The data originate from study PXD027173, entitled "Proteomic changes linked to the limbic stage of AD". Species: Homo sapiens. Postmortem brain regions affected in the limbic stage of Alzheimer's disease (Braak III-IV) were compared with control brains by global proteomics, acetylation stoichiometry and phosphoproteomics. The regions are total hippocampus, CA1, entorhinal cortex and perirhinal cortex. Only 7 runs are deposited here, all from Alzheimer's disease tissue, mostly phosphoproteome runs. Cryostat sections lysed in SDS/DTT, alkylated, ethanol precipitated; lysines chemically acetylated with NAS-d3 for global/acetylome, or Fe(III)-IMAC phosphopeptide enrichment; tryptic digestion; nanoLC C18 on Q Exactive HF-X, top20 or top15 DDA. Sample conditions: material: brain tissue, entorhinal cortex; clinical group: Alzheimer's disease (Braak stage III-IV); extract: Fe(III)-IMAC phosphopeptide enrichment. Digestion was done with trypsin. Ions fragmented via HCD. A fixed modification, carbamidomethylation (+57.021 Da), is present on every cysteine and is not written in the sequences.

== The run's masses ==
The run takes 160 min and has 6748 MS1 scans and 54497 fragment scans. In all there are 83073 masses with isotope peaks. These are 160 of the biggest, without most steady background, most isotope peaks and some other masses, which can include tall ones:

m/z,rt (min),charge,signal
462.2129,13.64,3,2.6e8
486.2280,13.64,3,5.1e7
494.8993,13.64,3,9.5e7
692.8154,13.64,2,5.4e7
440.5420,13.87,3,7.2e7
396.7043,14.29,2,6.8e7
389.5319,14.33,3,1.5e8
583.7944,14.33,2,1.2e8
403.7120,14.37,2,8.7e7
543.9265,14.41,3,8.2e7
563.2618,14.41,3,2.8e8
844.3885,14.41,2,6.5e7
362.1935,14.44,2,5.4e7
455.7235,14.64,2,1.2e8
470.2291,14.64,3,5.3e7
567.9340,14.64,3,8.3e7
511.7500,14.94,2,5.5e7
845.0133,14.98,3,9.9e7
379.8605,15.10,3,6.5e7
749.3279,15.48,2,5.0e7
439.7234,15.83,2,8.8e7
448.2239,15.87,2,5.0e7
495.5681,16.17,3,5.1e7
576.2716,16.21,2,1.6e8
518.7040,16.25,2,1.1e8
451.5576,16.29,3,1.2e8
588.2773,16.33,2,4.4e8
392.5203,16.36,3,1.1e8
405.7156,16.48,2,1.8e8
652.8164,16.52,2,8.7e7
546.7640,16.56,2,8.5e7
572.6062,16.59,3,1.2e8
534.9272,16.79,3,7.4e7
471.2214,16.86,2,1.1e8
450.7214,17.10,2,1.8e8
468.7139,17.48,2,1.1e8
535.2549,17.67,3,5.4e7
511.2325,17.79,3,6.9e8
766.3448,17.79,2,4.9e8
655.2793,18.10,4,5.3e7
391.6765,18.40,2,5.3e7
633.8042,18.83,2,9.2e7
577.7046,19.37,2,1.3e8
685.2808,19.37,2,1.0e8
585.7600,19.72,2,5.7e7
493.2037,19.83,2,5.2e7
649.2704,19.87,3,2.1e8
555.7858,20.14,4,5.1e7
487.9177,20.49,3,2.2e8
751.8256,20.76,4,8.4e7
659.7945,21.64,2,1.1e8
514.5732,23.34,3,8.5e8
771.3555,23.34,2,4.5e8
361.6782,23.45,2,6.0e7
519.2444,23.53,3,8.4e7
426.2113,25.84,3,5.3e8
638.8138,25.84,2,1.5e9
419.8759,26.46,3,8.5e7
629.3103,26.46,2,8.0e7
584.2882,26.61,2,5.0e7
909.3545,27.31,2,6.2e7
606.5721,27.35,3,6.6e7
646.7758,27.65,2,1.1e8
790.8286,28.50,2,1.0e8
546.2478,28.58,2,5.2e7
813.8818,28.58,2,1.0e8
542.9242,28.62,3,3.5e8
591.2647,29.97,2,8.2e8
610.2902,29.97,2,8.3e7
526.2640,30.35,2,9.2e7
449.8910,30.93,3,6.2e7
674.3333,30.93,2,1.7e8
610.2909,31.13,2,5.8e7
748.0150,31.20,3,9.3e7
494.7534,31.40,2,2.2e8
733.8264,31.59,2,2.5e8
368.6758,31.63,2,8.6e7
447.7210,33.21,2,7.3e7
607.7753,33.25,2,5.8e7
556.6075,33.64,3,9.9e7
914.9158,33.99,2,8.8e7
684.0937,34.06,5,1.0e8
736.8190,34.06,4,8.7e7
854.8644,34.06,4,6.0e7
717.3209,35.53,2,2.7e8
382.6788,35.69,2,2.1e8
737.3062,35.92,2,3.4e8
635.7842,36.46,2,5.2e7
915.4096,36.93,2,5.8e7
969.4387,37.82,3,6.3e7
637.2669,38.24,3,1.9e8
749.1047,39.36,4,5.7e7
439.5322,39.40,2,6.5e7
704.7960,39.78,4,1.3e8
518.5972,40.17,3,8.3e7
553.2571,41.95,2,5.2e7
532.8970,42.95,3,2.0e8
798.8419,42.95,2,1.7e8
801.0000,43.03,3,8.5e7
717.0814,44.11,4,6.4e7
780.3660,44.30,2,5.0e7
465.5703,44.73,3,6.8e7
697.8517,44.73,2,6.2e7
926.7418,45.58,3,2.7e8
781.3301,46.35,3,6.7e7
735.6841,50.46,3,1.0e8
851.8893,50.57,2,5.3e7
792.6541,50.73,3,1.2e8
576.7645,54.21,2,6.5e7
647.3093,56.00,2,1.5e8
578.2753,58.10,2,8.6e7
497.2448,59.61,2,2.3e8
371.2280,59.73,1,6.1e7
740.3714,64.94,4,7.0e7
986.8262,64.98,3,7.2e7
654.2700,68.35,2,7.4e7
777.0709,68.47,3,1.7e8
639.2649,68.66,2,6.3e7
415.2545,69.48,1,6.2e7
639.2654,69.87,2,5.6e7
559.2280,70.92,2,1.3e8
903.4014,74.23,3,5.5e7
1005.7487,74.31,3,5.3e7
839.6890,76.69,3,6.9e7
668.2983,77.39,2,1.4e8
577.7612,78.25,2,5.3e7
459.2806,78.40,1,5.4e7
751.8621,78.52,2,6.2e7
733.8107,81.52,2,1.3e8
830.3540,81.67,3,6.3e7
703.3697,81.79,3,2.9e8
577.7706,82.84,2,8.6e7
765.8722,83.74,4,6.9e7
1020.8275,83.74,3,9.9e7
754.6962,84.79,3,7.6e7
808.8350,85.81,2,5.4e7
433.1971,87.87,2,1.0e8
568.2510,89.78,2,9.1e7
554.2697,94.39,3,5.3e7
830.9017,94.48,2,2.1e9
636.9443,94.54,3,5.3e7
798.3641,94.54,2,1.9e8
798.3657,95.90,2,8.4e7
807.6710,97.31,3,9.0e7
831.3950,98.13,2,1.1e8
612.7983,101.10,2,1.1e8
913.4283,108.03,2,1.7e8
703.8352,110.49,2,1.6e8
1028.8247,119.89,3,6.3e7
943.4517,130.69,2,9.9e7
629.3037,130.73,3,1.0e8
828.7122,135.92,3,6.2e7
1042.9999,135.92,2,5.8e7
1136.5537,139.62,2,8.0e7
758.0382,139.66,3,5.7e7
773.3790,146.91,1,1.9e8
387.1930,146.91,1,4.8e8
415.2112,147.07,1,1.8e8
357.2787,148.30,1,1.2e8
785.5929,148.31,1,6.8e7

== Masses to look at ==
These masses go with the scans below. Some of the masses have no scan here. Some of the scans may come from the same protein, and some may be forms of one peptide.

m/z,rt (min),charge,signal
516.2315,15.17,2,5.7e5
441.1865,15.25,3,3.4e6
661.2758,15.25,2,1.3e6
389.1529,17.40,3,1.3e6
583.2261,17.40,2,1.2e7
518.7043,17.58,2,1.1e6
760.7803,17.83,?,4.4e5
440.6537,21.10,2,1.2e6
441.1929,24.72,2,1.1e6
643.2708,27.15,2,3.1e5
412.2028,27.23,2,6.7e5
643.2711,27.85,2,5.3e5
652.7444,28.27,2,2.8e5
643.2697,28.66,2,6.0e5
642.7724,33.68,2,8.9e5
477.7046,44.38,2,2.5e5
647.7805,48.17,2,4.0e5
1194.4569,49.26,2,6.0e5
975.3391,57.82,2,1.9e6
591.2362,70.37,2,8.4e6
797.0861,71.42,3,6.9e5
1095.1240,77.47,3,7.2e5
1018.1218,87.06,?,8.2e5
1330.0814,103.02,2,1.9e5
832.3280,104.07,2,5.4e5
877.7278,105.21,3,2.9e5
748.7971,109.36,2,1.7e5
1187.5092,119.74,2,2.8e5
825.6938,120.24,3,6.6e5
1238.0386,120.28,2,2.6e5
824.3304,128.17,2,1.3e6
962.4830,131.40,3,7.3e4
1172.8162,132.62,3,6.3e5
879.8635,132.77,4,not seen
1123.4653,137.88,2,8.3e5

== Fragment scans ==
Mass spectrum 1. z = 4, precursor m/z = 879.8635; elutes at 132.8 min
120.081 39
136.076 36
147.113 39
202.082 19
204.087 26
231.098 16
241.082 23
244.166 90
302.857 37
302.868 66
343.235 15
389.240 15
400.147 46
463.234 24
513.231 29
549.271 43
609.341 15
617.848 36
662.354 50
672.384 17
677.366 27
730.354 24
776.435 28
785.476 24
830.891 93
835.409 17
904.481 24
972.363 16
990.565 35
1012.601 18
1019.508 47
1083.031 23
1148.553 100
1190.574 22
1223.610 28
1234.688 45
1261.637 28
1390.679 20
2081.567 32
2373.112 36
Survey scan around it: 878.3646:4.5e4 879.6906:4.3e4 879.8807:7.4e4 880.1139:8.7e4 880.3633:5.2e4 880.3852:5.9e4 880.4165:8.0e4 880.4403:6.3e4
Peak annotations:
Imm-F	120.081
Imm-Y	136.076
y1	147.113
y4	463.234
y11^2	617.848
y6	677.366
y7	776.435
y9	990.565
y11	1234.688
Best hit: YEQDSGHDS(+79.97)GSEDACFDSSQPFTLVTIGMQK
Estimated probability: 15%
Other candidates: YEQDS(+79.97)GHDSGSEDACFDSSQPFTLVTIGMQK (prob. 15%); YEQDSGHDSGS(+79.97)EDACFDSSQPFTLVTIGMQK (prob. 10%); YEQDSGHDSGSEDACFDS(+79.97)SQPFTLVTIGMQK (prob. 5%)
Protein: Isoform 4 of E3 ubiquitin-protein ligase TRIM36 (TRIM36, Q9NQ86-4) (or a close relative), if the peptide is right

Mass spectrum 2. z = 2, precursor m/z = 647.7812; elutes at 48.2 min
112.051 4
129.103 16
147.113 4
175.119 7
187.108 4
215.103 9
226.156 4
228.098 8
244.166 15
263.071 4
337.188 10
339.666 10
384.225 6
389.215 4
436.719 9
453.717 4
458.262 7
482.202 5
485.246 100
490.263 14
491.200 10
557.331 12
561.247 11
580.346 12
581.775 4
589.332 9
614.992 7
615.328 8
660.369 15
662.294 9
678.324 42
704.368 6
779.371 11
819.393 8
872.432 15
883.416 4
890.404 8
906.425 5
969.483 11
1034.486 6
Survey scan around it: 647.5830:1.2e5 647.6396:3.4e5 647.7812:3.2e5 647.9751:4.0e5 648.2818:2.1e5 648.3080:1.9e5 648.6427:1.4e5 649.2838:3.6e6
Peak annotations:
y1	175.119
b3-98	228.098
y7^2	436.719
y8^2	485.246
y4	561.247
y5	662.294
y7	872.432
y8	969.483
Best hit: SS(+79.97)APPITPECR
Estimated probability: 50%
Other candidates: S(+79.97)SAPPITPECR (prob. 50%)
Protein: Secretogranin-1 (CHGB, P05060)

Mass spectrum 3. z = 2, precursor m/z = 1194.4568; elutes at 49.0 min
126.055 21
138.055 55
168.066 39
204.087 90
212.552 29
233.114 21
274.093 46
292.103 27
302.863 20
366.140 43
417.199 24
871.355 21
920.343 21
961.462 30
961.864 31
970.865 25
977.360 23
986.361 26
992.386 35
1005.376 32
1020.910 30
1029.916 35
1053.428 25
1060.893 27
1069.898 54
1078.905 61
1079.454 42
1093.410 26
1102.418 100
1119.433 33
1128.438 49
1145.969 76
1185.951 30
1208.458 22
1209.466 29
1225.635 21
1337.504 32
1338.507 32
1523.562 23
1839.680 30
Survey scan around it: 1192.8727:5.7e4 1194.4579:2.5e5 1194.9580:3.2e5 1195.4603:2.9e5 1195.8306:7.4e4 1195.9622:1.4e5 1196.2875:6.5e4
Peak annotations:
y2	233.114
int. TSEV	417.199
b8	992.386
b18-17^2	1005.376
b19-17^2	1069.898
y19-17^2	1093.410
b20-17^2	1119.433
p-17^2	1185.951
b10	1208.458
b10 iso1	1209.466
b11	1337.504
b11 iso1	1338.507
b13	1523.562
Best hit: GQPRS(+79.97)QEESEEGEEDATSEVD
Estimated probability: 80%
Other candidates: GQPRSQEES(+79.97)EEGEEDATSEVD (prob. 5%)
Protein: Secretogranin-1 (CHGB, P05060)

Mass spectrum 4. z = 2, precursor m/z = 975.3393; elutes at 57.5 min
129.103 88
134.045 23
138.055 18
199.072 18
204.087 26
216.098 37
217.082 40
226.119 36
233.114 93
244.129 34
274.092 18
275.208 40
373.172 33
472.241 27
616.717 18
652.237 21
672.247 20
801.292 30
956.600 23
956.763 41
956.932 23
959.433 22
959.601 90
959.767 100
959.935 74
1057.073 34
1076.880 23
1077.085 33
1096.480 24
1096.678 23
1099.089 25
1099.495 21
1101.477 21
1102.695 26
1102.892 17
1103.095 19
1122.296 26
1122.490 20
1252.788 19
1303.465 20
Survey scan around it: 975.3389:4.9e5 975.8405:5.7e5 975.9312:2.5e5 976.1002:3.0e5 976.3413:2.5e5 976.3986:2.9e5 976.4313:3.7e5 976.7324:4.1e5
Peak annotations:
y1	134.045
b2-17	199.072
b2	216.098
y2	233.114
b6-18	672.247
b7-18	801.292
b12-17	1303.465
Best hit: SQEESEEGEEDAT(+79.97)SEVD
Estimated probability: 25%
Other candidates: SQEESEEGEEDATS(+79.97)EVD (prob. 20%); SQEES(+79.97)EEGEEDATSEVD (prob. 20%)
Protein: Secretogranin-1 (CHGB, P05060), if the peptide is right

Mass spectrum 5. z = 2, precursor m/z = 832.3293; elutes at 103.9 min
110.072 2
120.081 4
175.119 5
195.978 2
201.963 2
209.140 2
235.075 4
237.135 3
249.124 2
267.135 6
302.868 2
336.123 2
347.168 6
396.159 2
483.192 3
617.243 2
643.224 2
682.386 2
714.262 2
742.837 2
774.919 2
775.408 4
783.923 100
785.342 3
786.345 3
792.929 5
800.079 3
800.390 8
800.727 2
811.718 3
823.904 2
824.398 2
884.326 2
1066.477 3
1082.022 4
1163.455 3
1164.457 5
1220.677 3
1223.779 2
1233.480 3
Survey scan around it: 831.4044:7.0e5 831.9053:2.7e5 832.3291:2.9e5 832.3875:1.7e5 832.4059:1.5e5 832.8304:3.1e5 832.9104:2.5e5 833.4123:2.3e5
Peak annotations:
Imm-F	120.081
y2-18	249.124
y2	267.135
y3-18	396.159
y4-18	483.192
b12-17^2	617.243
b5	643.224
b6	714.262
y8-64	785.342
b11	1163.455
b12-17	1233.480
Best hit: RGS(+79.97)FDATGSGFSM(+15.99)TF
Estimated probability: 70%
Other candidates: none found
Protein: Plectin (PLEC, Q15149), if the peptide is right

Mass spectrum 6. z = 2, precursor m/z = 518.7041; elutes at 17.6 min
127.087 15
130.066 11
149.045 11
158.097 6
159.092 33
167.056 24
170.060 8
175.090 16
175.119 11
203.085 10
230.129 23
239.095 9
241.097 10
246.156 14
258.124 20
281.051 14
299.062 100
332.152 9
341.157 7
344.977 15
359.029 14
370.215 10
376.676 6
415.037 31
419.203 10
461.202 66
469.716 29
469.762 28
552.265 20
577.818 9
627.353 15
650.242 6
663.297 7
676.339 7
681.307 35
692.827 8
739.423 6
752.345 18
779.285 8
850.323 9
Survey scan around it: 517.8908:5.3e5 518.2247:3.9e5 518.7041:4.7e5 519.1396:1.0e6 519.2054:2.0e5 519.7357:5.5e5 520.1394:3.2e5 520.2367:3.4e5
Peak annotations:
Imm-W	159.092
y1	175.119
a2	230.129
b2	258.124
y7-98^2	341.157
y8-98^2	376.676
p-98^2	469.716
y6-98	552.265
y6	650.242
y7-98	681.307
y8-98	752.345
y7	779.285
y8	850.323
Best hit: WAEGGGHS(+79.97)R
Estimated probability: 99%
Other candidates: none found
Protein: Secretogranin-1 (CHGB, P05060)

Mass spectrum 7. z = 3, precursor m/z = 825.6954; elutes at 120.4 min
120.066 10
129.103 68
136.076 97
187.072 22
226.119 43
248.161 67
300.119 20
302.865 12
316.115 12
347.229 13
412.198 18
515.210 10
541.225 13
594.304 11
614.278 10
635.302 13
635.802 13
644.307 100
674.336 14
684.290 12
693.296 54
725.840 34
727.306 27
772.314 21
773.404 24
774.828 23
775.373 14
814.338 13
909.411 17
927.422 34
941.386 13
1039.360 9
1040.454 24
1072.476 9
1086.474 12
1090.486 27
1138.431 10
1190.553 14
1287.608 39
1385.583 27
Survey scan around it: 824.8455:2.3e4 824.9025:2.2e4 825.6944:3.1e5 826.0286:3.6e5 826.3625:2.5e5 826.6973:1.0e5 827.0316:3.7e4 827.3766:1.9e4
Peak annotations:
y1	120.066
Imm-Y	136.076
b2	187.072
int. PQ	226.119
y2	248.161
int. PSD	300.119
b3	316.115
y3	347.229
int. PQW	412.198
int. PSDSQ	515.210
b5	541.225
int. PSDSQV	614.278
y12-98^2	644.307
y6-98	674.336
y12-18^2	684.290
y12^2	693.296
y13-98^2	725.840
b6	727.306
y6	772.314
y7-98	773.404
y13^2	774.828
int. PQWSLY	775.373
b7	814.338
b8-18	909.411
b8	927.422
b9-18	1072.476
y9	1086.474
b9	1090.486
y11-98	1190.553
y12-98	1287.608
y12	1385.583
Best hit: ADEPQWSLYPSDSQVS(+79.97)EEVKT
Estimated probability: 99%
Other candidates: none found
Protein: Secretogranin-1 (CHGB, P05060)

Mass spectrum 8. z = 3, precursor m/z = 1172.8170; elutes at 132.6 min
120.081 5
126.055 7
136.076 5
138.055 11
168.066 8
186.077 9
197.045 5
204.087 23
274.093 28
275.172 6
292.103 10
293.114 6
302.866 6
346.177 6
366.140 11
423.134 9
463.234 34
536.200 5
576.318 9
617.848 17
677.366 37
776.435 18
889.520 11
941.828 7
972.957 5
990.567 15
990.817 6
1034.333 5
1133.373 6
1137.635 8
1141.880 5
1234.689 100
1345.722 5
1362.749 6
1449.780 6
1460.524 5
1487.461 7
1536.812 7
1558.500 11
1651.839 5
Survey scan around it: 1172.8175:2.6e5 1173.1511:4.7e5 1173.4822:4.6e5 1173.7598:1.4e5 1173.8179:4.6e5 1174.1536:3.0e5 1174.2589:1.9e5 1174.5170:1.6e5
Peak annotations:
Imm-F	120.081
Imm-Y	136.076
y2	275.172
b2	293.114
int. PFT	346.177
int. CFD	423.134
y4	463.234
b4	536.200
y5	576.318
y11^2	617.848
y6	677.366
y7	776.435
y8	889.520
b17-98^2	941.828
y9	990.567
b17^2	990.817
b18^2	1034.333
b20-17^2	1133.373
y10	1137.635
b20^2	1141.880
y11	1234.689
y12-17	1345.722
y12	1362.749
y13	1449.780
b14-98	1460.524
b13	1487.461
y14	1536.812
b14	1558.500
y15	1651.839
Best hit: YEQDSGHDS(+79.97)GSEDACFDSSQPFTLVTIGMQK
Estimated probability: 40%
Other candidates: YEQDSGHDSGS(+79.97)EDACFDSSQPFTLVTIGMQK (prob. 30%); YEQDS(+79.97)GHDSGSEDACFDSSQPFTLVTIGMQK (prob. 25%)
Protein: Isoform 4 of E3 ubiquitin-protein ligase TRIM36 (TRIM36, Q9NQ86-4) (or a close relative)

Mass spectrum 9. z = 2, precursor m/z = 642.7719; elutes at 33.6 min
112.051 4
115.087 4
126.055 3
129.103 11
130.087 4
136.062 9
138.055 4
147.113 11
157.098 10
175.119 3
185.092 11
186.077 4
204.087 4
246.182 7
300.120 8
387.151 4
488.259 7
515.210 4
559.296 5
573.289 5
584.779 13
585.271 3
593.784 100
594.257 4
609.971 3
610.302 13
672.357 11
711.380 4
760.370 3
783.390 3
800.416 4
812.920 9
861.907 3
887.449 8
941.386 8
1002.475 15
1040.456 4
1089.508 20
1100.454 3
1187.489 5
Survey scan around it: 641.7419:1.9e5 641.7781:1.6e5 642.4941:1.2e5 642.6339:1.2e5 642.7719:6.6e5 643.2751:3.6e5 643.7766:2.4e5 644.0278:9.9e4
Peak annotations:
y1-18	129.103
y1-17	130.087
y1	147.113
a2	157.098
b2	185.092
y2	246.182
b3	300.120
b4	387.151
b5	515.210
y5-98	573.289
p-98^2	593.784
y6-98	672.357
y7-98	800.416
y8-98	887.449
b9-98	941.386
y9-98	1002.475
b10-98	1040.456
y10-98	1089.508
y9	1100.454
y10	1187.489
Best hit: PSDSQVS(+79.97)EEVK
Estimated probability: 99%
Other candidates: none found
Protein: Secretogranin-1 (CHGB, P05060)

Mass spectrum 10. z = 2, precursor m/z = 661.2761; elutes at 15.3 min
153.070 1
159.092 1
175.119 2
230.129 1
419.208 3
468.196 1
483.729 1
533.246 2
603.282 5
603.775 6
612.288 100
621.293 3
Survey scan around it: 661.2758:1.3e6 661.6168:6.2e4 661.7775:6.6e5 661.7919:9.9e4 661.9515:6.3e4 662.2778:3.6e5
Peak annotations:
Imm-W	159.092
y1	175.119
a2	230.129
y8-98^2	419.208
y8^2	468.196
y9-98^2	483.729
p-98^2	612.288
Best hit: WAEGGGHS(+79.97)RER
Estimated probability: 90%
Other candidates: none found
Protein: Secretogranin-1 (CHGB, P05060)

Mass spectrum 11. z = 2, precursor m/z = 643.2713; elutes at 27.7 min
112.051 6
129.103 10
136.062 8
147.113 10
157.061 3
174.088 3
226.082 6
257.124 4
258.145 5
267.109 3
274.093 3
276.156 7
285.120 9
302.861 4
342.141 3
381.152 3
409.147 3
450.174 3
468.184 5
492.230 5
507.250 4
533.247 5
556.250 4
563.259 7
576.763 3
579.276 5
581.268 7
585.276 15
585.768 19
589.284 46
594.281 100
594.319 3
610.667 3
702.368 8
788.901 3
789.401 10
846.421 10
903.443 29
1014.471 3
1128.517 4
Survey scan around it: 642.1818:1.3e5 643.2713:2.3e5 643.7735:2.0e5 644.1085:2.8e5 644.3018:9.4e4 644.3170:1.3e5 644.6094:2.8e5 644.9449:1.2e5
Peak annotations:
y1-18	129.103
y1	147.113
b2-98	157.061
y2-18	258.145
y2	276.156
b3-98	285.120
b4-98	342.141
y4	492.230
y10-18^2	507.250
y5	589.284
p-98^2	594.281
y6	702.368
y7	789.401
y8	846.421
y9	903.443
y10-17	1014.471
Best hit: SS(+79.97)QGGSLPSEEK
Estimated probability: 55%
Other candidates: S(+79.97)SQGGSLPSEEK (prob. 40%)
Protein: Secretogranin-1 (CHGB, P05060)

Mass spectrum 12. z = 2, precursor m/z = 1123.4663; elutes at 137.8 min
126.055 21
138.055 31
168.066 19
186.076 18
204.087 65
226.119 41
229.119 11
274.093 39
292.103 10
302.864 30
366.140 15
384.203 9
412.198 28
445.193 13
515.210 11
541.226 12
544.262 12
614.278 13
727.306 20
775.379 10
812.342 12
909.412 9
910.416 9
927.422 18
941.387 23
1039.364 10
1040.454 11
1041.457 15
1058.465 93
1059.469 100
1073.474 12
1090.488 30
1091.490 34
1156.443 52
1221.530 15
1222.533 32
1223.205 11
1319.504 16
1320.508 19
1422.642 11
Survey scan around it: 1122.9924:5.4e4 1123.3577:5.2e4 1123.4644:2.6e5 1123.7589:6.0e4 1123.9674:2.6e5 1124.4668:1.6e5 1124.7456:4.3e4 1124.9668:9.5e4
Against scan 7, this peptide measures about 229.15 Da lighter. The peaks in common include that scan's b5, b6, b8 and b9. Moved by the same mass: scan 7's y12 to 1156.443 (y10 here).
Peak annotations:
y2-18	229.119
int. PQW	412.198
y4-98	445.193
int. PSDSQ	515.210
b5	541.226
y5-98	544.262
int. PSDSQV	614.278
b6	727.306
int. PQWSLY	775.379
b8-18	909.412
b8-18 iso1	910.416
b8	927.422
y10-98	1058.465
y10-98 iso1	1059.469
b9	1090.488
b9 iso1	1091.490
y10	1156.443
y11-98	1221.530
y11	1319.504
y11 iso1	1320.508
Best hit: ADEPQWSLYPSDSQVS(+79.97)EEV
Estimated probability: 80%
Other candidates: none found
Protein: Secretogranin-1 (CHGB, P05060), if the peptide is right

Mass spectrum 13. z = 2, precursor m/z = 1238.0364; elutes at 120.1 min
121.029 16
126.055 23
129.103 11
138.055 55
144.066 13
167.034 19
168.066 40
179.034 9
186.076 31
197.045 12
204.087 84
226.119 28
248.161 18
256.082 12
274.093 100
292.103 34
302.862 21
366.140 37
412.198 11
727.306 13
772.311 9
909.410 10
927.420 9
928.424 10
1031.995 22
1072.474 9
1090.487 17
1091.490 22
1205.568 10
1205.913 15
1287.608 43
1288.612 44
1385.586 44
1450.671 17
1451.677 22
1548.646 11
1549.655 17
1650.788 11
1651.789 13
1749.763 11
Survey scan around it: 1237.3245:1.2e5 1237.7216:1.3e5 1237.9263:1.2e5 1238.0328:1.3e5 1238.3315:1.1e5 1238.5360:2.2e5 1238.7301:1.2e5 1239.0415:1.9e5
The same neutral mass as scan 7, at another charge and at about the same time. Shared peaks include that scan's b6, b8, b9, y2, y6 and y12.
Peak annotations:
y2	248.161
int. PQW	412.198
b6	727.306
y6	772.311
b8-18	909.410
b8	927.420
b8 iso1	928.424
b9-18	1072.474
b9	1090.487
b9 iso1	1091.490
y12-98	1287.608
y12-98 iso1	1288.612
y12	1385.586
y13-98	1450.671
y13-98 iso1	1451.677
y13	1548.646
y13 iso1	1549.655
y15-98	1650.788
y15-98 iso1	1651.789
Best hit: ADEPQWSLYPSDSQVS(+79.97)EEVKT
Estimated probability: 90%
Other candidates: none found
Protein: Secretogranin-1 (CHGB, P05060)

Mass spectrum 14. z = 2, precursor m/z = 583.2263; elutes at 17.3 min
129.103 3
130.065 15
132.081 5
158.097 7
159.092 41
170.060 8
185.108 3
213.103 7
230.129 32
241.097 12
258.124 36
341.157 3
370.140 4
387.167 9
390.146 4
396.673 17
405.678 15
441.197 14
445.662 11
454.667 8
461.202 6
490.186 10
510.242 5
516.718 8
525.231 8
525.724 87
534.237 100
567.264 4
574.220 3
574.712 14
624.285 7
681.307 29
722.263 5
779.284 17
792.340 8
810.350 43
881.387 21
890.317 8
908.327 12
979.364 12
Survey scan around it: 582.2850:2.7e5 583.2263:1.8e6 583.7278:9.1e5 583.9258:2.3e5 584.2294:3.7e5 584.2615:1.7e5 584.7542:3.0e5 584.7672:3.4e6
Compared with scan 6, this peptide measures about 129.04 Da heavier. Shared peaks include scan 6's b2. Moved by the same mass: that scan's y6 to 779.284 (y7 here), y7 to 908.327 (y8 here), y8 to 979.364 (y9 here).
Peak annotations:
Imm-W	159.092
a2	230.129
b2	258.124
y7-98^2	341.157
b3	387.167
y7^2	390.146
y8-98^2	405.678
y9-98^2	441.197
y8-18^2	445.662
y8^2	454.667
y9^2	490.186
y4-98	510.242
p-98^2	534.237
y5-98	567.264
p-18^2	574.220
p-17^2	574.712
y6-98	624.285
y7-98	681.307
y6	722.263
y7	779.284
y8-98	810.350
y9-98	881.387
y8-18	890.317
y8	908.327
y9	979.364
Best hit: WAEGGGHS(+79.97)RE
Estimated probability: 99%
Other candidates: none found
Protein: Secretogranin-1 (CHGB, P05060)

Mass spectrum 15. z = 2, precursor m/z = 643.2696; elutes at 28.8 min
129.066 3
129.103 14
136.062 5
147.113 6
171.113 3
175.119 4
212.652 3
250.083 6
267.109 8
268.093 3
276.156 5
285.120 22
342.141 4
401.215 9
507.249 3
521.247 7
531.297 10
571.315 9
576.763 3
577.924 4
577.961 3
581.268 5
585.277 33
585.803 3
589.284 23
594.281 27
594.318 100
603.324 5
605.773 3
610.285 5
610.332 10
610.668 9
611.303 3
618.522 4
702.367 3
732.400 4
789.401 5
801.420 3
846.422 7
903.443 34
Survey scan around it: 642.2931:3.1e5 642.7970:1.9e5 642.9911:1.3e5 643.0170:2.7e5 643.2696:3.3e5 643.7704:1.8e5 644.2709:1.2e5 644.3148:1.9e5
Peak annotations:
y1-18	129.103
y1	147.113
y2	276.156
b3-98	285.120
b4-98	342.141
y10-18^2	507.249
y5	589.284
p-98^2	594.281
y6	702.367
y7	789.401
y8	846.422
y9	903.443
Best hit: S(+79.97)SQGGSLPSEEK
Estimated probability: 60%
Other candidates: SS(+79.97)QGGSLPSEEK (prob. 40%)
Protein: Secretogranin-1 (CHGB, P05060)

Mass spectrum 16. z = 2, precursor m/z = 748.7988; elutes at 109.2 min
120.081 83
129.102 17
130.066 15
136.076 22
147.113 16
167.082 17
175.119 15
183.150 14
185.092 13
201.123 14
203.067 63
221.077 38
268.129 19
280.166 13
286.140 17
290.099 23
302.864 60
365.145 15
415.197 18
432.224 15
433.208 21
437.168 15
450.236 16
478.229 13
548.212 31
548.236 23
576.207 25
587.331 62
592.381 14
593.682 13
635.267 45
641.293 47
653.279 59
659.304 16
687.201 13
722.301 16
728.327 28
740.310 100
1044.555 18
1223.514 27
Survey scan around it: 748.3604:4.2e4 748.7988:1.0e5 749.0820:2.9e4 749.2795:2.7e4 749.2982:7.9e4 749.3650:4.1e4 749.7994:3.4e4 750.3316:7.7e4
Peak annotations: none made
Best hit: unknown

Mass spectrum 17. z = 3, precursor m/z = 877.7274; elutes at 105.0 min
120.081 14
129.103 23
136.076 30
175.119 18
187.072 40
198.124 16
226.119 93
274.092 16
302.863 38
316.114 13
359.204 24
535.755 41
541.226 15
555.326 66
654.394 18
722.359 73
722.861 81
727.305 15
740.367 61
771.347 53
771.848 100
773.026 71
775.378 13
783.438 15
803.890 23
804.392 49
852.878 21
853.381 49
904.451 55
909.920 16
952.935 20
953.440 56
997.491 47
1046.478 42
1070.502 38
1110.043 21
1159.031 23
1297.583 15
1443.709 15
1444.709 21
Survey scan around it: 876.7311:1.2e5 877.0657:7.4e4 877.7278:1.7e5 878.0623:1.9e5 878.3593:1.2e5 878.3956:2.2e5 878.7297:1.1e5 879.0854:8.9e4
Peak annotations:
Imm-Y	136.076
y1	175.119
b2	187.072
b3	316.114
b5	541.226
y13-98^2	722.359
y13-98^2 iso1	722.861
b6	727.305
y13^2	771.347
int. PQWSLY	775.378
y14-98^2	803.890
y14^2	852.878
y16^2	952.935
y13-98	1443.709
y13-98 iso1	1444.709
Best hit: ADEPQWSLYPSDSQVS(+79.97)EEVKTR
Estimated probability: 45%
Other candidates: ADEPQWSLYPSDS(+79.97)QVSEEVKTR (prob. 25%); ADEPQWSLYPS(+79.97)DSQVSEEVKTR (prob. 15%)
Protein: Secretogranin-1 (CHGB, P05060)

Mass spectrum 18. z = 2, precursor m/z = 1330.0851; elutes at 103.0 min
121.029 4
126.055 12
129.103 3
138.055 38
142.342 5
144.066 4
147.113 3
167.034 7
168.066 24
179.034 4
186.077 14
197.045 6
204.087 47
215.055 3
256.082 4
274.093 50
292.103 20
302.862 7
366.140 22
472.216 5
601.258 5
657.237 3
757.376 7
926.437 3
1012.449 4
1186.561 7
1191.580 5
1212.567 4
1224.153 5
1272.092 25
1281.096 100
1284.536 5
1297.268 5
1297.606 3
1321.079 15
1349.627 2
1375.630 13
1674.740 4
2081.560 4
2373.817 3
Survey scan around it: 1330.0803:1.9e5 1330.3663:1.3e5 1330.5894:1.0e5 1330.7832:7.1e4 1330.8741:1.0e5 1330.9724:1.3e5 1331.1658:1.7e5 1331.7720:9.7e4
Peak annotations:
y1-18	129.103
y1	147.113
b4	472.216
b5	601.258
b8	1012.449
y11-98	1186.561
b10	1212.567
p-98^2	1281.096
y11	1284.536
p-18^2	1321.079
y12-98	1349.627
b11	1375.630
b14	1674.740
Best hit: ERADEPQWSLYPSDSQVS(+79.97)EEVK
Estimated probability: 55%
Other candidates: ERADEPQWSLYPSDS(+79.97)QVSEEVK (prob. 30%)
Protein: Secretogranin-1 (CHGB, P05060)

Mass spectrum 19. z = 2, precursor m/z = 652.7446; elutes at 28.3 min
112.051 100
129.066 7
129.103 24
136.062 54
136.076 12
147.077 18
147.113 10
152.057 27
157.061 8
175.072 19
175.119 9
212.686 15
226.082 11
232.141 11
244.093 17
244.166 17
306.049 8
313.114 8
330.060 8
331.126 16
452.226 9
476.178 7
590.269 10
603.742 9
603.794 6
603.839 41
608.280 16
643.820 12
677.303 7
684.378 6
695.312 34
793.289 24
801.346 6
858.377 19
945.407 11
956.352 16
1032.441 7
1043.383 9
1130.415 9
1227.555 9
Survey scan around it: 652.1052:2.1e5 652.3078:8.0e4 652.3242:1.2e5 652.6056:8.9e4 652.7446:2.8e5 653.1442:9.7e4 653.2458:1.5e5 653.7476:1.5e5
Peak annotations:
Imm-Y	136.076
a2	147.077
b2-18	157.061
b2	175.072
y1	175.119
y2	232.141
b3-18	244.093
b4-18	331.126
y4	452.226
y6-98	608.280
y7-98	695.312
y7	793.289
y8-98	858.377
y9-98	945.407
y8	956.352
y10-98	1032.441
y9	1043.383
y10	1130.415
Best hit: SSSSYSSS(+79.97)GYGR
Estimated probability: 55%
Other candidates: SSSSYSS(+79.97)SGYGR (prob. 45%)
Protein: Plectin (PLEC, Q15149)

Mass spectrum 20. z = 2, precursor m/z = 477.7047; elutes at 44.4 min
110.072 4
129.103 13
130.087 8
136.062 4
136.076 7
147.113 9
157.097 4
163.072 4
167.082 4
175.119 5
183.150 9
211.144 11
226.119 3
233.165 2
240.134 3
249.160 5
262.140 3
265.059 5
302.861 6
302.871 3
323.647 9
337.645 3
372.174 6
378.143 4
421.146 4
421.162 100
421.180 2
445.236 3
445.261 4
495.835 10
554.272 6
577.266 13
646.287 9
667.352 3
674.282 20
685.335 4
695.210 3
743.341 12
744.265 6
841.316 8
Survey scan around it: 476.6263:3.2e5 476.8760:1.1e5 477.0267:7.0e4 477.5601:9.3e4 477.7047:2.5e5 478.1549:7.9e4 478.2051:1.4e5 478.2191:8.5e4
Peak annotations:
y1-18	129.103
y1-17	130.087
y1	147.113
a2	183.150
b2	211.144
y2	262.140
int. PS(+79.97)	265.059
y6-98^2	323.647
y7-98^2	372.174
b3	378.143
y7^2	421.162
y5	577.266
y6-98	646.287
int. PS(+79.97)PSMD	695.210
y7-98	743.341
y6	744.265
y7	841.316
Best hit: LPS(+79.97)PSMDK
Estimated probability: 99%
Other candidates: none found
Protein: Isoform 4 of E3 ubiquitin-protein ligase TRIM36 (TRIM36, Q9NQ86-4) (or a close relative)

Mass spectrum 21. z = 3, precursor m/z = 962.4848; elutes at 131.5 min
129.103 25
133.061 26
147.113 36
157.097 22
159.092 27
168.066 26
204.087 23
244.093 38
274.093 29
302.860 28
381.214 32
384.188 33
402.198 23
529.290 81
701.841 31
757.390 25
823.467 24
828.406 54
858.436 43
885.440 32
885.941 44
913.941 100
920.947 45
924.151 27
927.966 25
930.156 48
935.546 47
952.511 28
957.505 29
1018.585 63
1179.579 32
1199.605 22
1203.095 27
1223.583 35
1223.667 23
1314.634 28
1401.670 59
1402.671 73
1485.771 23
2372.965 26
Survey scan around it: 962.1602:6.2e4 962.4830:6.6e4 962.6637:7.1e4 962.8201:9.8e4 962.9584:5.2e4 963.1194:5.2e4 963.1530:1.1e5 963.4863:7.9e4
Peak annotations:
y1-18	129.103
y1	147.113
Imm-W	159.092
int. N(+0.98)GA	244.093
y3	381.214
b4	529.290
y7	757.390
y17-17^2	828.406
y8	858.436
y18^2	885.440
y18^2 iso1	885.941
b8	935.546
y9	957.505
b9-98	1018.585
y12	1199.605
y13	1314.634
y14	1401.670
y14 iso1	1402.671
Best hit: VSWRPPVLT(+79.97)PTGLSN(+0.98)GANVTGYGVYAK
Estimated probability: 90%
Other candidates: none found
Protein: RIMS-binding protein 2 (RIMBP2, O15034)

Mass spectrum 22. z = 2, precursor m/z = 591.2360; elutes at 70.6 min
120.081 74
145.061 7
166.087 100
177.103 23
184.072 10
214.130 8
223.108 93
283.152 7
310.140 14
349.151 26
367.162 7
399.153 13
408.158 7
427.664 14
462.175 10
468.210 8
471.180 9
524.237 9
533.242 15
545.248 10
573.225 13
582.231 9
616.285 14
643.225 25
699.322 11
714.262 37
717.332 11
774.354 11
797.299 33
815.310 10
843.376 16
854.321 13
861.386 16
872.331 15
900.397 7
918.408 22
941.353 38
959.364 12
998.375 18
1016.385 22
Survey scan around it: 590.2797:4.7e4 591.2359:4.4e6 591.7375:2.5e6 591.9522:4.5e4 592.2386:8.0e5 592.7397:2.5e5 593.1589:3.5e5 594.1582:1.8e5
Peak annotations:
Imm-F	120.081
int. GS	145.061
y1	166.087
b2	214.130
y2	223.108
b3-98	283.152
y3	310.140
y4-18	349.151
y4	367.162
b7-18^2	399.153
b7^2	408.158
b8-18^2	427.664
y5	468.210
b9-18^2	471.180
b5-98	545.248
p-18^2	582.231
b6-98	616.285
b5	643.225
b6	714.262
b7-98	717.332
b8-98	774.354
b7-18	797.299
b7	815.310
b8-18	854.321
b9-98	861.386
b8	872.331
b10-98	918.408
b9-18	941.353
b9	959.364
b10-18	998.375
b10	1016.385
Best hit: RGS(+79.97)FDATGSGF
Estimated probability: 99%
Other candidates: none found
Protein: Plectin (PLEC, Q15149)

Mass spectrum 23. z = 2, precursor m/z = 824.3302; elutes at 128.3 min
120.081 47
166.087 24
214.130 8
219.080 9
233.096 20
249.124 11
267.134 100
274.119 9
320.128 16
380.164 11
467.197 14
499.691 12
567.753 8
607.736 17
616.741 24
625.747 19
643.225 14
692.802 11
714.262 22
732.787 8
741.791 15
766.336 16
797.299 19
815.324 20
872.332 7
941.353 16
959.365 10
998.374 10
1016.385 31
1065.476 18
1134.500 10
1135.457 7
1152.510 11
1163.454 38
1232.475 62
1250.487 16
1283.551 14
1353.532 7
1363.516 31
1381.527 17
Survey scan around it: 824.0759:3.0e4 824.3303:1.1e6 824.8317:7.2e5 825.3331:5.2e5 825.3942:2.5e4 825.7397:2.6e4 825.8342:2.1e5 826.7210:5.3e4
Compared with scan 22, the neutral mass is about 466.19 Da heavier. The peaks in common include scan 22's b2, b5, b6, b8, b9, b10 and y1.
Peak annotations:
Imm-F	120.081
y1	166.087
b2	214.130
int. SM	219.080
int. MT	233.096
y2-18	249.124
y2	267.134
int. SMT	320.128
y3-18	380.164
y4-18	467.197
b10-18^2	499.691
b12-18^2	616.741
b12^2	625.747
b5	643.225
b14-98^2	692.802
b6	714.262
b14-18^2	732.787
b14^2	741.791
b7-18	797.299
b8	872.332
b9-18	941.353
b9	959.365
b10-18	998.374
b10	1016.385
b11-98	1065.476
a11	1135.457
b12-98	1152.510
b11	1163.454
b12-18	1232.475
b12	1250.487
b13-98	1283.551
a13	1353.532
b13-18	1363.516
b13	1381.527
Best hit: RGS(+79.97)FDATGSGFSMTF
Estimated probability: 99%
Other candidates: none found
Protein: Plectin (PLEC, Q15149)

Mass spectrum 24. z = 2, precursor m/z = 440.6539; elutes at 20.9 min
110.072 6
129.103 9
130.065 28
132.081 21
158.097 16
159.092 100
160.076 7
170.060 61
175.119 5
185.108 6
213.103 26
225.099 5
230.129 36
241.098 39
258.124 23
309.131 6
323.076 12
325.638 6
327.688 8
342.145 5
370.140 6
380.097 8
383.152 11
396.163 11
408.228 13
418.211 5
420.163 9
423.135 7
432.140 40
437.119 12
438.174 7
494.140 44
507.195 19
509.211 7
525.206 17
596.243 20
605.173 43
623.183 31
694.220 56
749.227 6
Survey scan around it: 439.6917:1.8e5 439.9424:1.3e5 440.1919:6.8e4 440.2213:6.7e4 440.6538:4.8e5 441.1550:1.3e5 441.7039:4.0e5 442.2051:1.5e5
Compared with scan 6, this peptide measures about 156.10 Da lighter. Recurring here: scan 6's b2. Shifted by that mass: scan 6's y6 to 494.140 (y5 here), y7 to 623.183 (y6 here), y8 to 694.220 (y7 here).
Peak annotations:
Imm-H	110.072
Imm-W	159.092
y2-98	225.099
a2	230.129
b2	258.124
int. GGGH	309.131
y2	323.076
y3	380.097
y5-98	396.163
p-17^2	432.140
y4	437.119
y5	494.140
y6-98	525.206
y7-98	596.243
y6-18	605.173
y6	623.183
y7	694.220
Best hit: WAEGGGHS(+79.97)
Estimated probability: 99%
Other candidates: none found
Protein: Secretogranin-1 (CHGB, P05060)

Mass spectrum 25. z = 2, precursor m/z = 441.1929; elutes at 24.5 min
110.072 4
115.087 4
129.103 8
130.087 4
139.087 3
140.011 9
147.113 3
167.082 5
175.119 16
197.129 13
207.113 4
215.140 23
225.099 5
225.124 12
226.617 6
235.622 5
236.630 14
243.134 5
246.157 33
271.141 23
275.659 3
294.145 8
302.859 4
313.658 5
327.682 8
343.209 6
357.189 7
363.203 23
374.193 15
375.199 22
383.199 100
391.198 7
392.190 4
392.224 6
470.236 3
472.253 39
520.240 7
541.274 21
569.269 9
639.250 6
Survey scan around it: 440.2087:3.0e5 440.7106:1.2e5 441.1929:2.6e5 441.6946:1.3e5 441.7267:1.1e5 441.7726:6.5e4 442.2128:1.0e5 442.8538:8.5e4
Peak annotations:
y1	175.119
a2	215.140
b2-18	225.124
y4^2	236.630
b2	243.134
y2	246.157
y5-98^2	271.141
y6-98^2	327.682
y3-18	357.189
y3	375.199
y4	472.253
y5-98	541.274
y5	639.250
Best hit: ELS(+79.97)PEAR
Estimated probability: 99%
Other candidates: none found
Protein: Coiled-coil domain-containing protein 167 (CCDC167, Q9P0B6)

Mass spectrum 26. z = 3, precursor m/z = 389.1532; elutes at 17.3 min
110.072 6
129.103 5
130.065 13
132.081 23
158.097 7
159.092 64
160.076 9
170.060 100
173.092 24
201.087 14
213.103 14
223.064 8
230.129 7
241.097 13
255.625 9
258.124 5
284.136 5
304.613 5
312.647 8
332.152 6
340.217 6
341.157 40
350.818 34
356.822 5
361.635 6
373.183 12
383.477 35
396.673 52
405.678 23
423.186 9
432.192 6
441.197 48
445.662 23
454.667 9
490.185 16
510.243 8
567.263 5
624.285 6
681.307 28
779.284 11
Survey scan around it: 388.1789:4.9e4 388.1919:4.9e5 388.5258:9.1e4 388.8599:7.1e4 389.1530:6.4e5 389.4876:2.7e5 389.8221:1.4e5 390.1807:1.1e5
The same neutral mass as scan 14, at another charge and at about the same time. Shared peaks include that scan's b2, y7, y8^2 and y9^2.
Peak annotations:
Imm-H	110.072
Imm-W	159.092
int. AE-28	173.092
int. AE	201.087
a2	230.129
y4-98^2	255.625
b2	258.124
y5-98^2	284.136
y4^2	304.613
y6-98^2	312.647
y7-98^2	341.157
y6^2	361.635
y3-98	373.183
p-17^3	383.477
y8-98^2	405.678
y9-98^2	441.197
y8-18^2	445.662
y8^2	454.667
y9^2	490.185
y4-98	510.243
y5-98	567.263
y6-98	624.285
y7-98	681.307
y7	779.284
Best hit: WAEGGGHS(+79.97)RE
Estimated probability: 99%
Other candidates: none found
Protein: Secretogranin-1 (CHGB, P05060)

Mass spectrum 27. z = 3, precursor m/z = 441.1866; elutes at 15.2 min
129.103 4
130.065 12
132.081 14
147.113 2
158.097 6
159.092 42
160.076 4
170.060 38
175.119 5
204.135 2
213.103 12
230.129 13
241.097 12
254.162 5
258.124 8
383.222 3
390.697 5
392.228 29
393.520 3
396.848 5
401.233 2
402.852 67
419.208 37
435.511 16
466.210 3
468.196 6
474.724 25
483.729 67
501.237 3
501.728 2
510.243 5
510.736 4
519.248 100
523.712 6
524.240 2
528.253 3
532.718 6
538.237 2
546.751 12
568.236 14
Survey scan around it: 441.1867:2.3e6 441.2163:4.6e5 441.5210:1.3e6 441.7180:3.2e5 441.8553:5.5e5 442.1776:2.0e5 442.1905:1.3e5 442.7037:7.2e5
Compared with scan 14, the neutral mass is about 156.10 Da heavier. Recurring here: that scan's b2. Moved by the same mass, divided by the ion's charge: that scan's y7^2 to 468.196 (y8^2 here), y8^2 to 532.718 (y9^2 here), y9^2 to 568.236 (y10^2 here).
Peak annotations:
Imm-W	159.092
y1	175.119
a2	230.129
b2	258.124
y7-98^2	390.697
y8-98^2	419.208
p-17^3	435.511
y8^2	468.196
y9-98^2	483.729
y10-98^2	519.248
y9-18^2	523.712
y9^2	532.718
y10^2	568.236
Best hit: WAEGGGHS(+79.97)RER
Estimated probability: 99%
Other candidates: none found
Protein: Secretogranin-1 (CHGB, P05060)

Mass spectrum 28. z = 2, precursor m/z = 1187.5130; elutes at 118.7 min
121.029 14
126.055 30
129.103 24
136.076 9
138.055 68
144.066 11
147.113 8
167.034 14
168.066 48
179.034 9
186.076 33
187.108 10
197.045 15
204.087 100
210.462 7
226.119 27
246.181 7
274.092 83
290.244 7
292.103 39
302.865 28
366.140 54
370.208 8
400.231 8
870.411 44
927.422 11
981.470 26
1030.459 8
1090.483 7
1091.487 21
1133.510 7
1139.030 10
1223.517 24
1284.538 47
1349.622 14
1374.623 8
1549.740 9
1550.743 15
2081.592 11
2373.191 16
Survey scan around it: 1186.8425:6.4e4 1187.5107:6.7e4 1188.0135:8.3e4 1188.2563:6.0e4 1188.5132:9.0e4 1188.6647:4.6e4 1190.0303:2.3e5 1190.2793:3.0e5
Compared with scan 13, the neutral mass is about 101.05 Da lighter. Recurring here: scan 13's b8 and b9. Shifted by that mass: scan 13's y2 to 147.113 (y1 here), y12 to 1284.538 (y11 here).
Peak annotations:
y1-18	129.103
Imm-Y	136.076
y1	147.113
y2	246.181
b8	927.422
b9	1090.483
y11	1284.538
y12-98	1349.622
y14-98	1549.740
y14-98 iso1	1550.743
Best hit: ADEPQWSLYPSDSQVS(+79.97)EEVK
Estimated probability: 80%
Other candidates: ADEPQWSLYPSDS(+79.97)QVSEEVK (prob. 5%)
Protein: Secretogranin-1 (CHGB, P05060)

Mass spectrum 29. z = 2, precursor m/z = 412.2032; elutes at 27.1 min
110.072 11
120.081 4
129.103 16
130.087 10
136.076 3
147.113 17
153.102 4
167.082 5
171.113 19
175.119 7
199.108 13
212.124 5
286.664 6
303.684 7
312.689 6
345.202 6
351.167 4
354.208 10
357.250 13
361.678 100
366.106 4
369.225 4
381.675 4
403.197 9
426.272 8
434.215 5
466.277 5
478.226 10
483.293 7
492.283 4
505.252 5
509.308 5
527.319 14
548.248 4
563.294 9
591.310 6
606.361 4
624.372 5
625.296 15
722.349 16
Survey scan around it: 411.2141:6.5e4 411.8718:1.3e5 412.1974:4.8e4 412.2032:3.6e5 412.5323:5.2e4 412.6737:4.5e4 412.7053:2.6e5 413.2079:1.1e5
Peak annotations:
y1-18	129.103
y1-17	130.087
y1	147.113
a2	171.113
b2	199.108
y6-98^2	312.689
y3	357.250
y6^2	361.678
int. PTS(+79.97)	366.106
p-18^2	403.197
y4-98	426.272
y5-98	527.319
y6-98	624.372
y5	625.296
y6	722.349
Best hit: TPTS(+79.97)PIK
Estimated probability: 90%
Other candidates: TPTS(+79.97)PLK (prob. 5%)
Protein: Protein phosphatase 1 regulatory subunit 12A (PPP1R12A, O14974) (or a close relative)

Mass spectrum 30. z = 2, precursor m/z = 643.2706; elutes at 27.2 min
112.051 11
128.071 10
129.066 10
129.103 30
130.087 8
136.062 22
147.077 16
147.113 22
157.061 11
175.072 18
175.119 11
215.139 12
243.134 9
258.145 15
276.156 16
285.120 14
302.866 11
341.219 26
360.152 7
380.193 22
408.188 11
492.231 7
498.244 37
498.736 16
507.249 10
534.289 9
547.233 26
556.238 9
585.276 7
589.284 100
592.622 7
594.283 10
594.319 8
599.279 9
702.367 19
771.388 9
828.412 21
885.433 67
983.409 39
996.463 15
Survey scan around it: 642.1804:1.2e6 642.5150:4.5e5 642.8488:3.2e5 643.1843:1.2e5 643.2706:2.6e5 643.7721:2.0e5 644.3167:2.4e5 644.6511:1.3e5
Peak annotations:
y1-18	129.103
y1-17	130.087
a2	147.077
y1	147.113
b2-18	157.061
b2	175.072
y2-18	258.145
y2	276.156
b3-18	285.120
b4	360.152
y4	492.231
y10-98^2	507.249
y10-18^2	547.233
y10^2	556.238
y5	589.284
p-98^2	594.283
b7-98	599.279
y6	702.367
y7-98	771.388
y8-98	828.412
y9-98	885.433
y9	983.409
Best hit: SSQGGS(+79.97)LPSEEK
Estimated probability: 99%
Other candidates: none found
Protein: Secretogranin-1 (CHGB, P05060)

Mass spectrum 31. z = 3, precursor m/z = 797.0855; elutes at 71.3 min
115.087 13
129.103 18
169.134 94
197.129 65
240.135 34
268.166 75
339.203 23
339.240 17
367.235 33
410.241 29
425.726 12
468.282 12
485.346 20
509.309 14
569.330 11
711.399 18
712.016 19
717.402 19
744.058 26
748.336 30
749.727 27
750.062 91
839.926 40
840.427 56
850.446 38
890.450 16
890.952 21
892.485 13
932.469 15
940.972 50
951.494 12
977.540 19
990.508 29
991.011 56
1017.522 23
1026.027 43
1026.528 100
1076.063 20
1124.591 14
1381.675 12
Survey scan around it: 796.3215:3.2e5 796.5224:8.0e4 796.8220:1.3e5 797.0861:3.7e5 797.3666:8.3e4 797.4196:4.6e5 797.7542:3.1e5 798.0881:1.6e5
Peak annotations:
a2	115.087
y1-18	129.103
b3	240.135
int. APV	268.166
b4	339.203
int. PIK	339.240
int. PVAV	367.235
b5	410.241
y7^2	425.726
int. PVAVT	468.282
y4	485.346
b6	509.309
int. PVAVTT	569.330
b8	711.399
y22^3	749.727
y16^2	839.926
y16^2 iso1	840.427
y7	850.446
y17^2	890.450
y17^2 iso1	890.952
y18-17^2	932.469
y18^2	940.972
y8	951.494
y19^2	990.508
y19^2 iso1	991.011
y20-17^2	1017.522
y20^2	1026.027
y20^2 iso1	1026.528
y13	1381.675
Best hit: AAPVAVTTPTVSSGQATPTS(+79.97)PIKK
Estimated probability: 80%
Other candidates: AAPVAVTTPTVSSGQATPT(+79.97)SPIKK (prob. 10%)
Protein: Protein phosphatase 1 regulatory subunit 12A (PPP1R12A, O14974)

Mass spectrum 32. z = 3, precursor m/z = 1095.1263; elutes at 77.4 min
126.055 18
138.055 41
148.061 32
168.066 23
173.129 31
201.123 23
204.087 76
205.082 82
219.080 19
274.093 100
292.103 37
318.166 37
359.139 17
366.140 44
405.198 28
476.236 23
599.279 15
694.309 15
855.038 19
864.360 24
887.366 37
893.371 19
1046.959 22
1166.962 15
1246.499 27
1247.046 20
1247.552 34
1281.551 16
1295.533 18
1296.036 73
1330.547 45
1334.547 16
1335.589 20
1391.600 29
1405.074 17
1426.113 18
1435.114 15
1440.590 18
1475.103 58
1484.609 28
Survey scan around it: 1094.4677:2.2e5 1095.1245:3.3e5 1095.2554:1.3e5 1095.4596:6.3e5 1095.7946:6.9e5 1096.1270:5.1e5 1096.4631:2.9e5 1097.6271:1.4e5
Peak annotations:
y1	148.061
y2	205.082
y3	318.166
y4	405.198
y5	476.236
b7-18	599.279
y7	694.309
b24^2	1295.533
b25-17^2	1330.547
b28-17^2	1475.103
Best hit: SSQGGSLPSEEKGHPQEESEES(+79.97)NVSMASLGE
Estimated probability: 15%
Other candidates: SSQGGS(+79.97)LPSEEKGHPQEESEESNVSMASLGE (prob. 10%); S(+79.97)SQGGSLPSEEKGHPQEESEESNVSMASLGE (prob. 10%); SSQGGSLPSEEKGHPQEES(+79.97)EESNVSMASLGE (prob. 10%)
Protein: Secretogranin-1 (CHGB, P05060), if the peptide is right

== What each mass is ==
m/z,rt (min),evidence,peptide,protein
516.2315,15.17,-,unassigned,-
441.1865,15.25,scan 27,WAEGGGHS(+79.97)RER,CHGB
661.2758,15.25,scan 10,WAEGGGHS(+79.97)RER,CHGB
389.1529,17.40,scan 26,WAEGGGHS(+79.97)RE,CHGB
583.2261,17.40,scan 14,WAEGGGHS(+79.97)RE,CHGB
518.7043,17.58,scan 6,WAEGGGHS(+79.97)R,CHGB
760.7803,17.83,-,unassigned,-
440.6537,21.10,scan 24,WAEGGGHS(+79.97),CHGB
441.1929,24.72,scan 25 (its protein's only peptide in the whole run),ELS(+79.97)PEAR,CCDC167 (rests on one peptide)
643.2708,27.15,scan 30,SSQGGS(+79.97)LPSEEK,CHGB
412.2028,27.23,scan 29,TPTS(+79.97)PIK,PPP1R12A (or a close relative)
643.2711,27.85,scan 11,SS(+79.97)QGGSLPSEEK (site uncertain),CHGB
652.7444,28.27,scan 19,SSSSYSSS(+79.97)GYGR (site uncertain),PLEC
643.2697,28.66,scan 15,S(+79.97)SQGGSLPSEEK (site uncertain),CHGB
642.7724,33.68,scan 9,PSDSQVS(+79.97)EEVK,CHGB
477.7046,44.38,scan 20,LPS(+79.97)PSMDK,TRIM36 (or a close relative)
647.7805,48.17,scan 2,SS(+79.97)APPITPECR (site uncertain),CHGB
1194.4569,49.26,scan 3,GQPRS(+79.97)QEESEEGEEDATSEVD (site uncertain),CHGB
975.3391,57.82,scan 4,SQEESEEGEEDAT(+79.97)SEVD (only a guess),"CHGB, if the peptide is right"
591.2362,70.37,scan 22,RGS(+79.97)FDATGSGF,PLEC
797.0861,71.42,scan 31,AAPVAVTTPTVSSGQATPTS(+79.97)PIKK (site uncertain),PPP1R12A
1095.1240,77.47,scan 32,SSQGGSLPSEEKGHPQEESEES(+79.97)NVSMASLGE (only a guess),"CHGB, if the peptide is right"
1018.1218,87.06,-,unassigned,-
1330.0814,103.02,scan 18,ERADEPQWSLYPSDSQVS(+79.97)EEVK (site uncertain),CHGB
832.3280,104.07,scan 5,RGS(+79.97)FDATGSGFSM(+15.99)TF (uncertain),"PLEC, if the peptide is right"
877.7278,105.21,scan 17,ADEPQWSLYPSDSQVS(+79.97)EEVKTR (site uncertain),CHGB
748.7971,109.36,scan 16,unassigned,-
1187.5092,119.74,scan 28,ADEPQWSLYPSDSQVS(+79.97)EEVK (site uncertain),CHGB
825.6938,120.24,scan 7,ADEPQWSLYPSDSQVS(+79.97)EEVKT,CHGB
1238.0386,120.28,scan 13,ADEPQWSLYPSDSQVS(+79.97)EEVKT,CHGB
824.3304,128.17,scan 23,RGS(+79.97)FDATGSGFSMTF,PLEC
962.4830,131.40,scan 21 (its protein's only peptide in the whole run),VSWRPPVLT(+79.97)PTGLSN(+0.98)GANVTGYGVYAK,RIMBP2 (rests on one peptide)
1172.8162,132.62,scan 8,YEQDSGHDS(+79.97)GSEDACFDSSQPFTLVTIGMQK (site uncertain),TRIM36 (or a close relative)
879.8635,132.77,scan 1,YEQDSGHDS(+79.97)GSEDACFDSSQPFTLVTIGMQK (only a guess),"TRIM36 (or a close relative), if the peptide is right"
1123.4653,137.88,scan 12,ADEPQWSLYPSDSQVS(+79.97)EEV (uncertain),"CHGB, if the peptide is right"

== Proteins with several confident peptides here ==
- Scans 2, 3, 6, 7, 9, 10, 11, 13, 14, 15, 17, 18, 24, 26, 27, 28 and 30: 12 peptides of Secretogranin-1 (CHGB, P05060). These scans cover residues 48-58, 123-155, 255-275 and 293-304 of its 677 residues. Scans 4, 12 and 32 may belong here too.
- Scans 8 and 20: 2 peptides of Isoform 4 of E3 ubiquitin-protein ligase TRIM36 (TRIM36, Q9NQ86-4). These scans cover residues 73-80 and 600-630 of its 716 residues. Each could also come from a close relative. Scan 1 may belong here too.
- Scans 19, 22 and 23: 3 peptides of Plectin (PLEC, Q15149). These scans cover residues 4640-4666 of its 4684 residues. Scan 5 may belong here too.
- Scans 29 and 31: 2 peptides of Protein phosphatase 1 regulatory subunit 12A (PPP1R12A, O14974). These scans cover residues 390-413 of its 1030 residues. 1 of the peptides could also come from a close relative.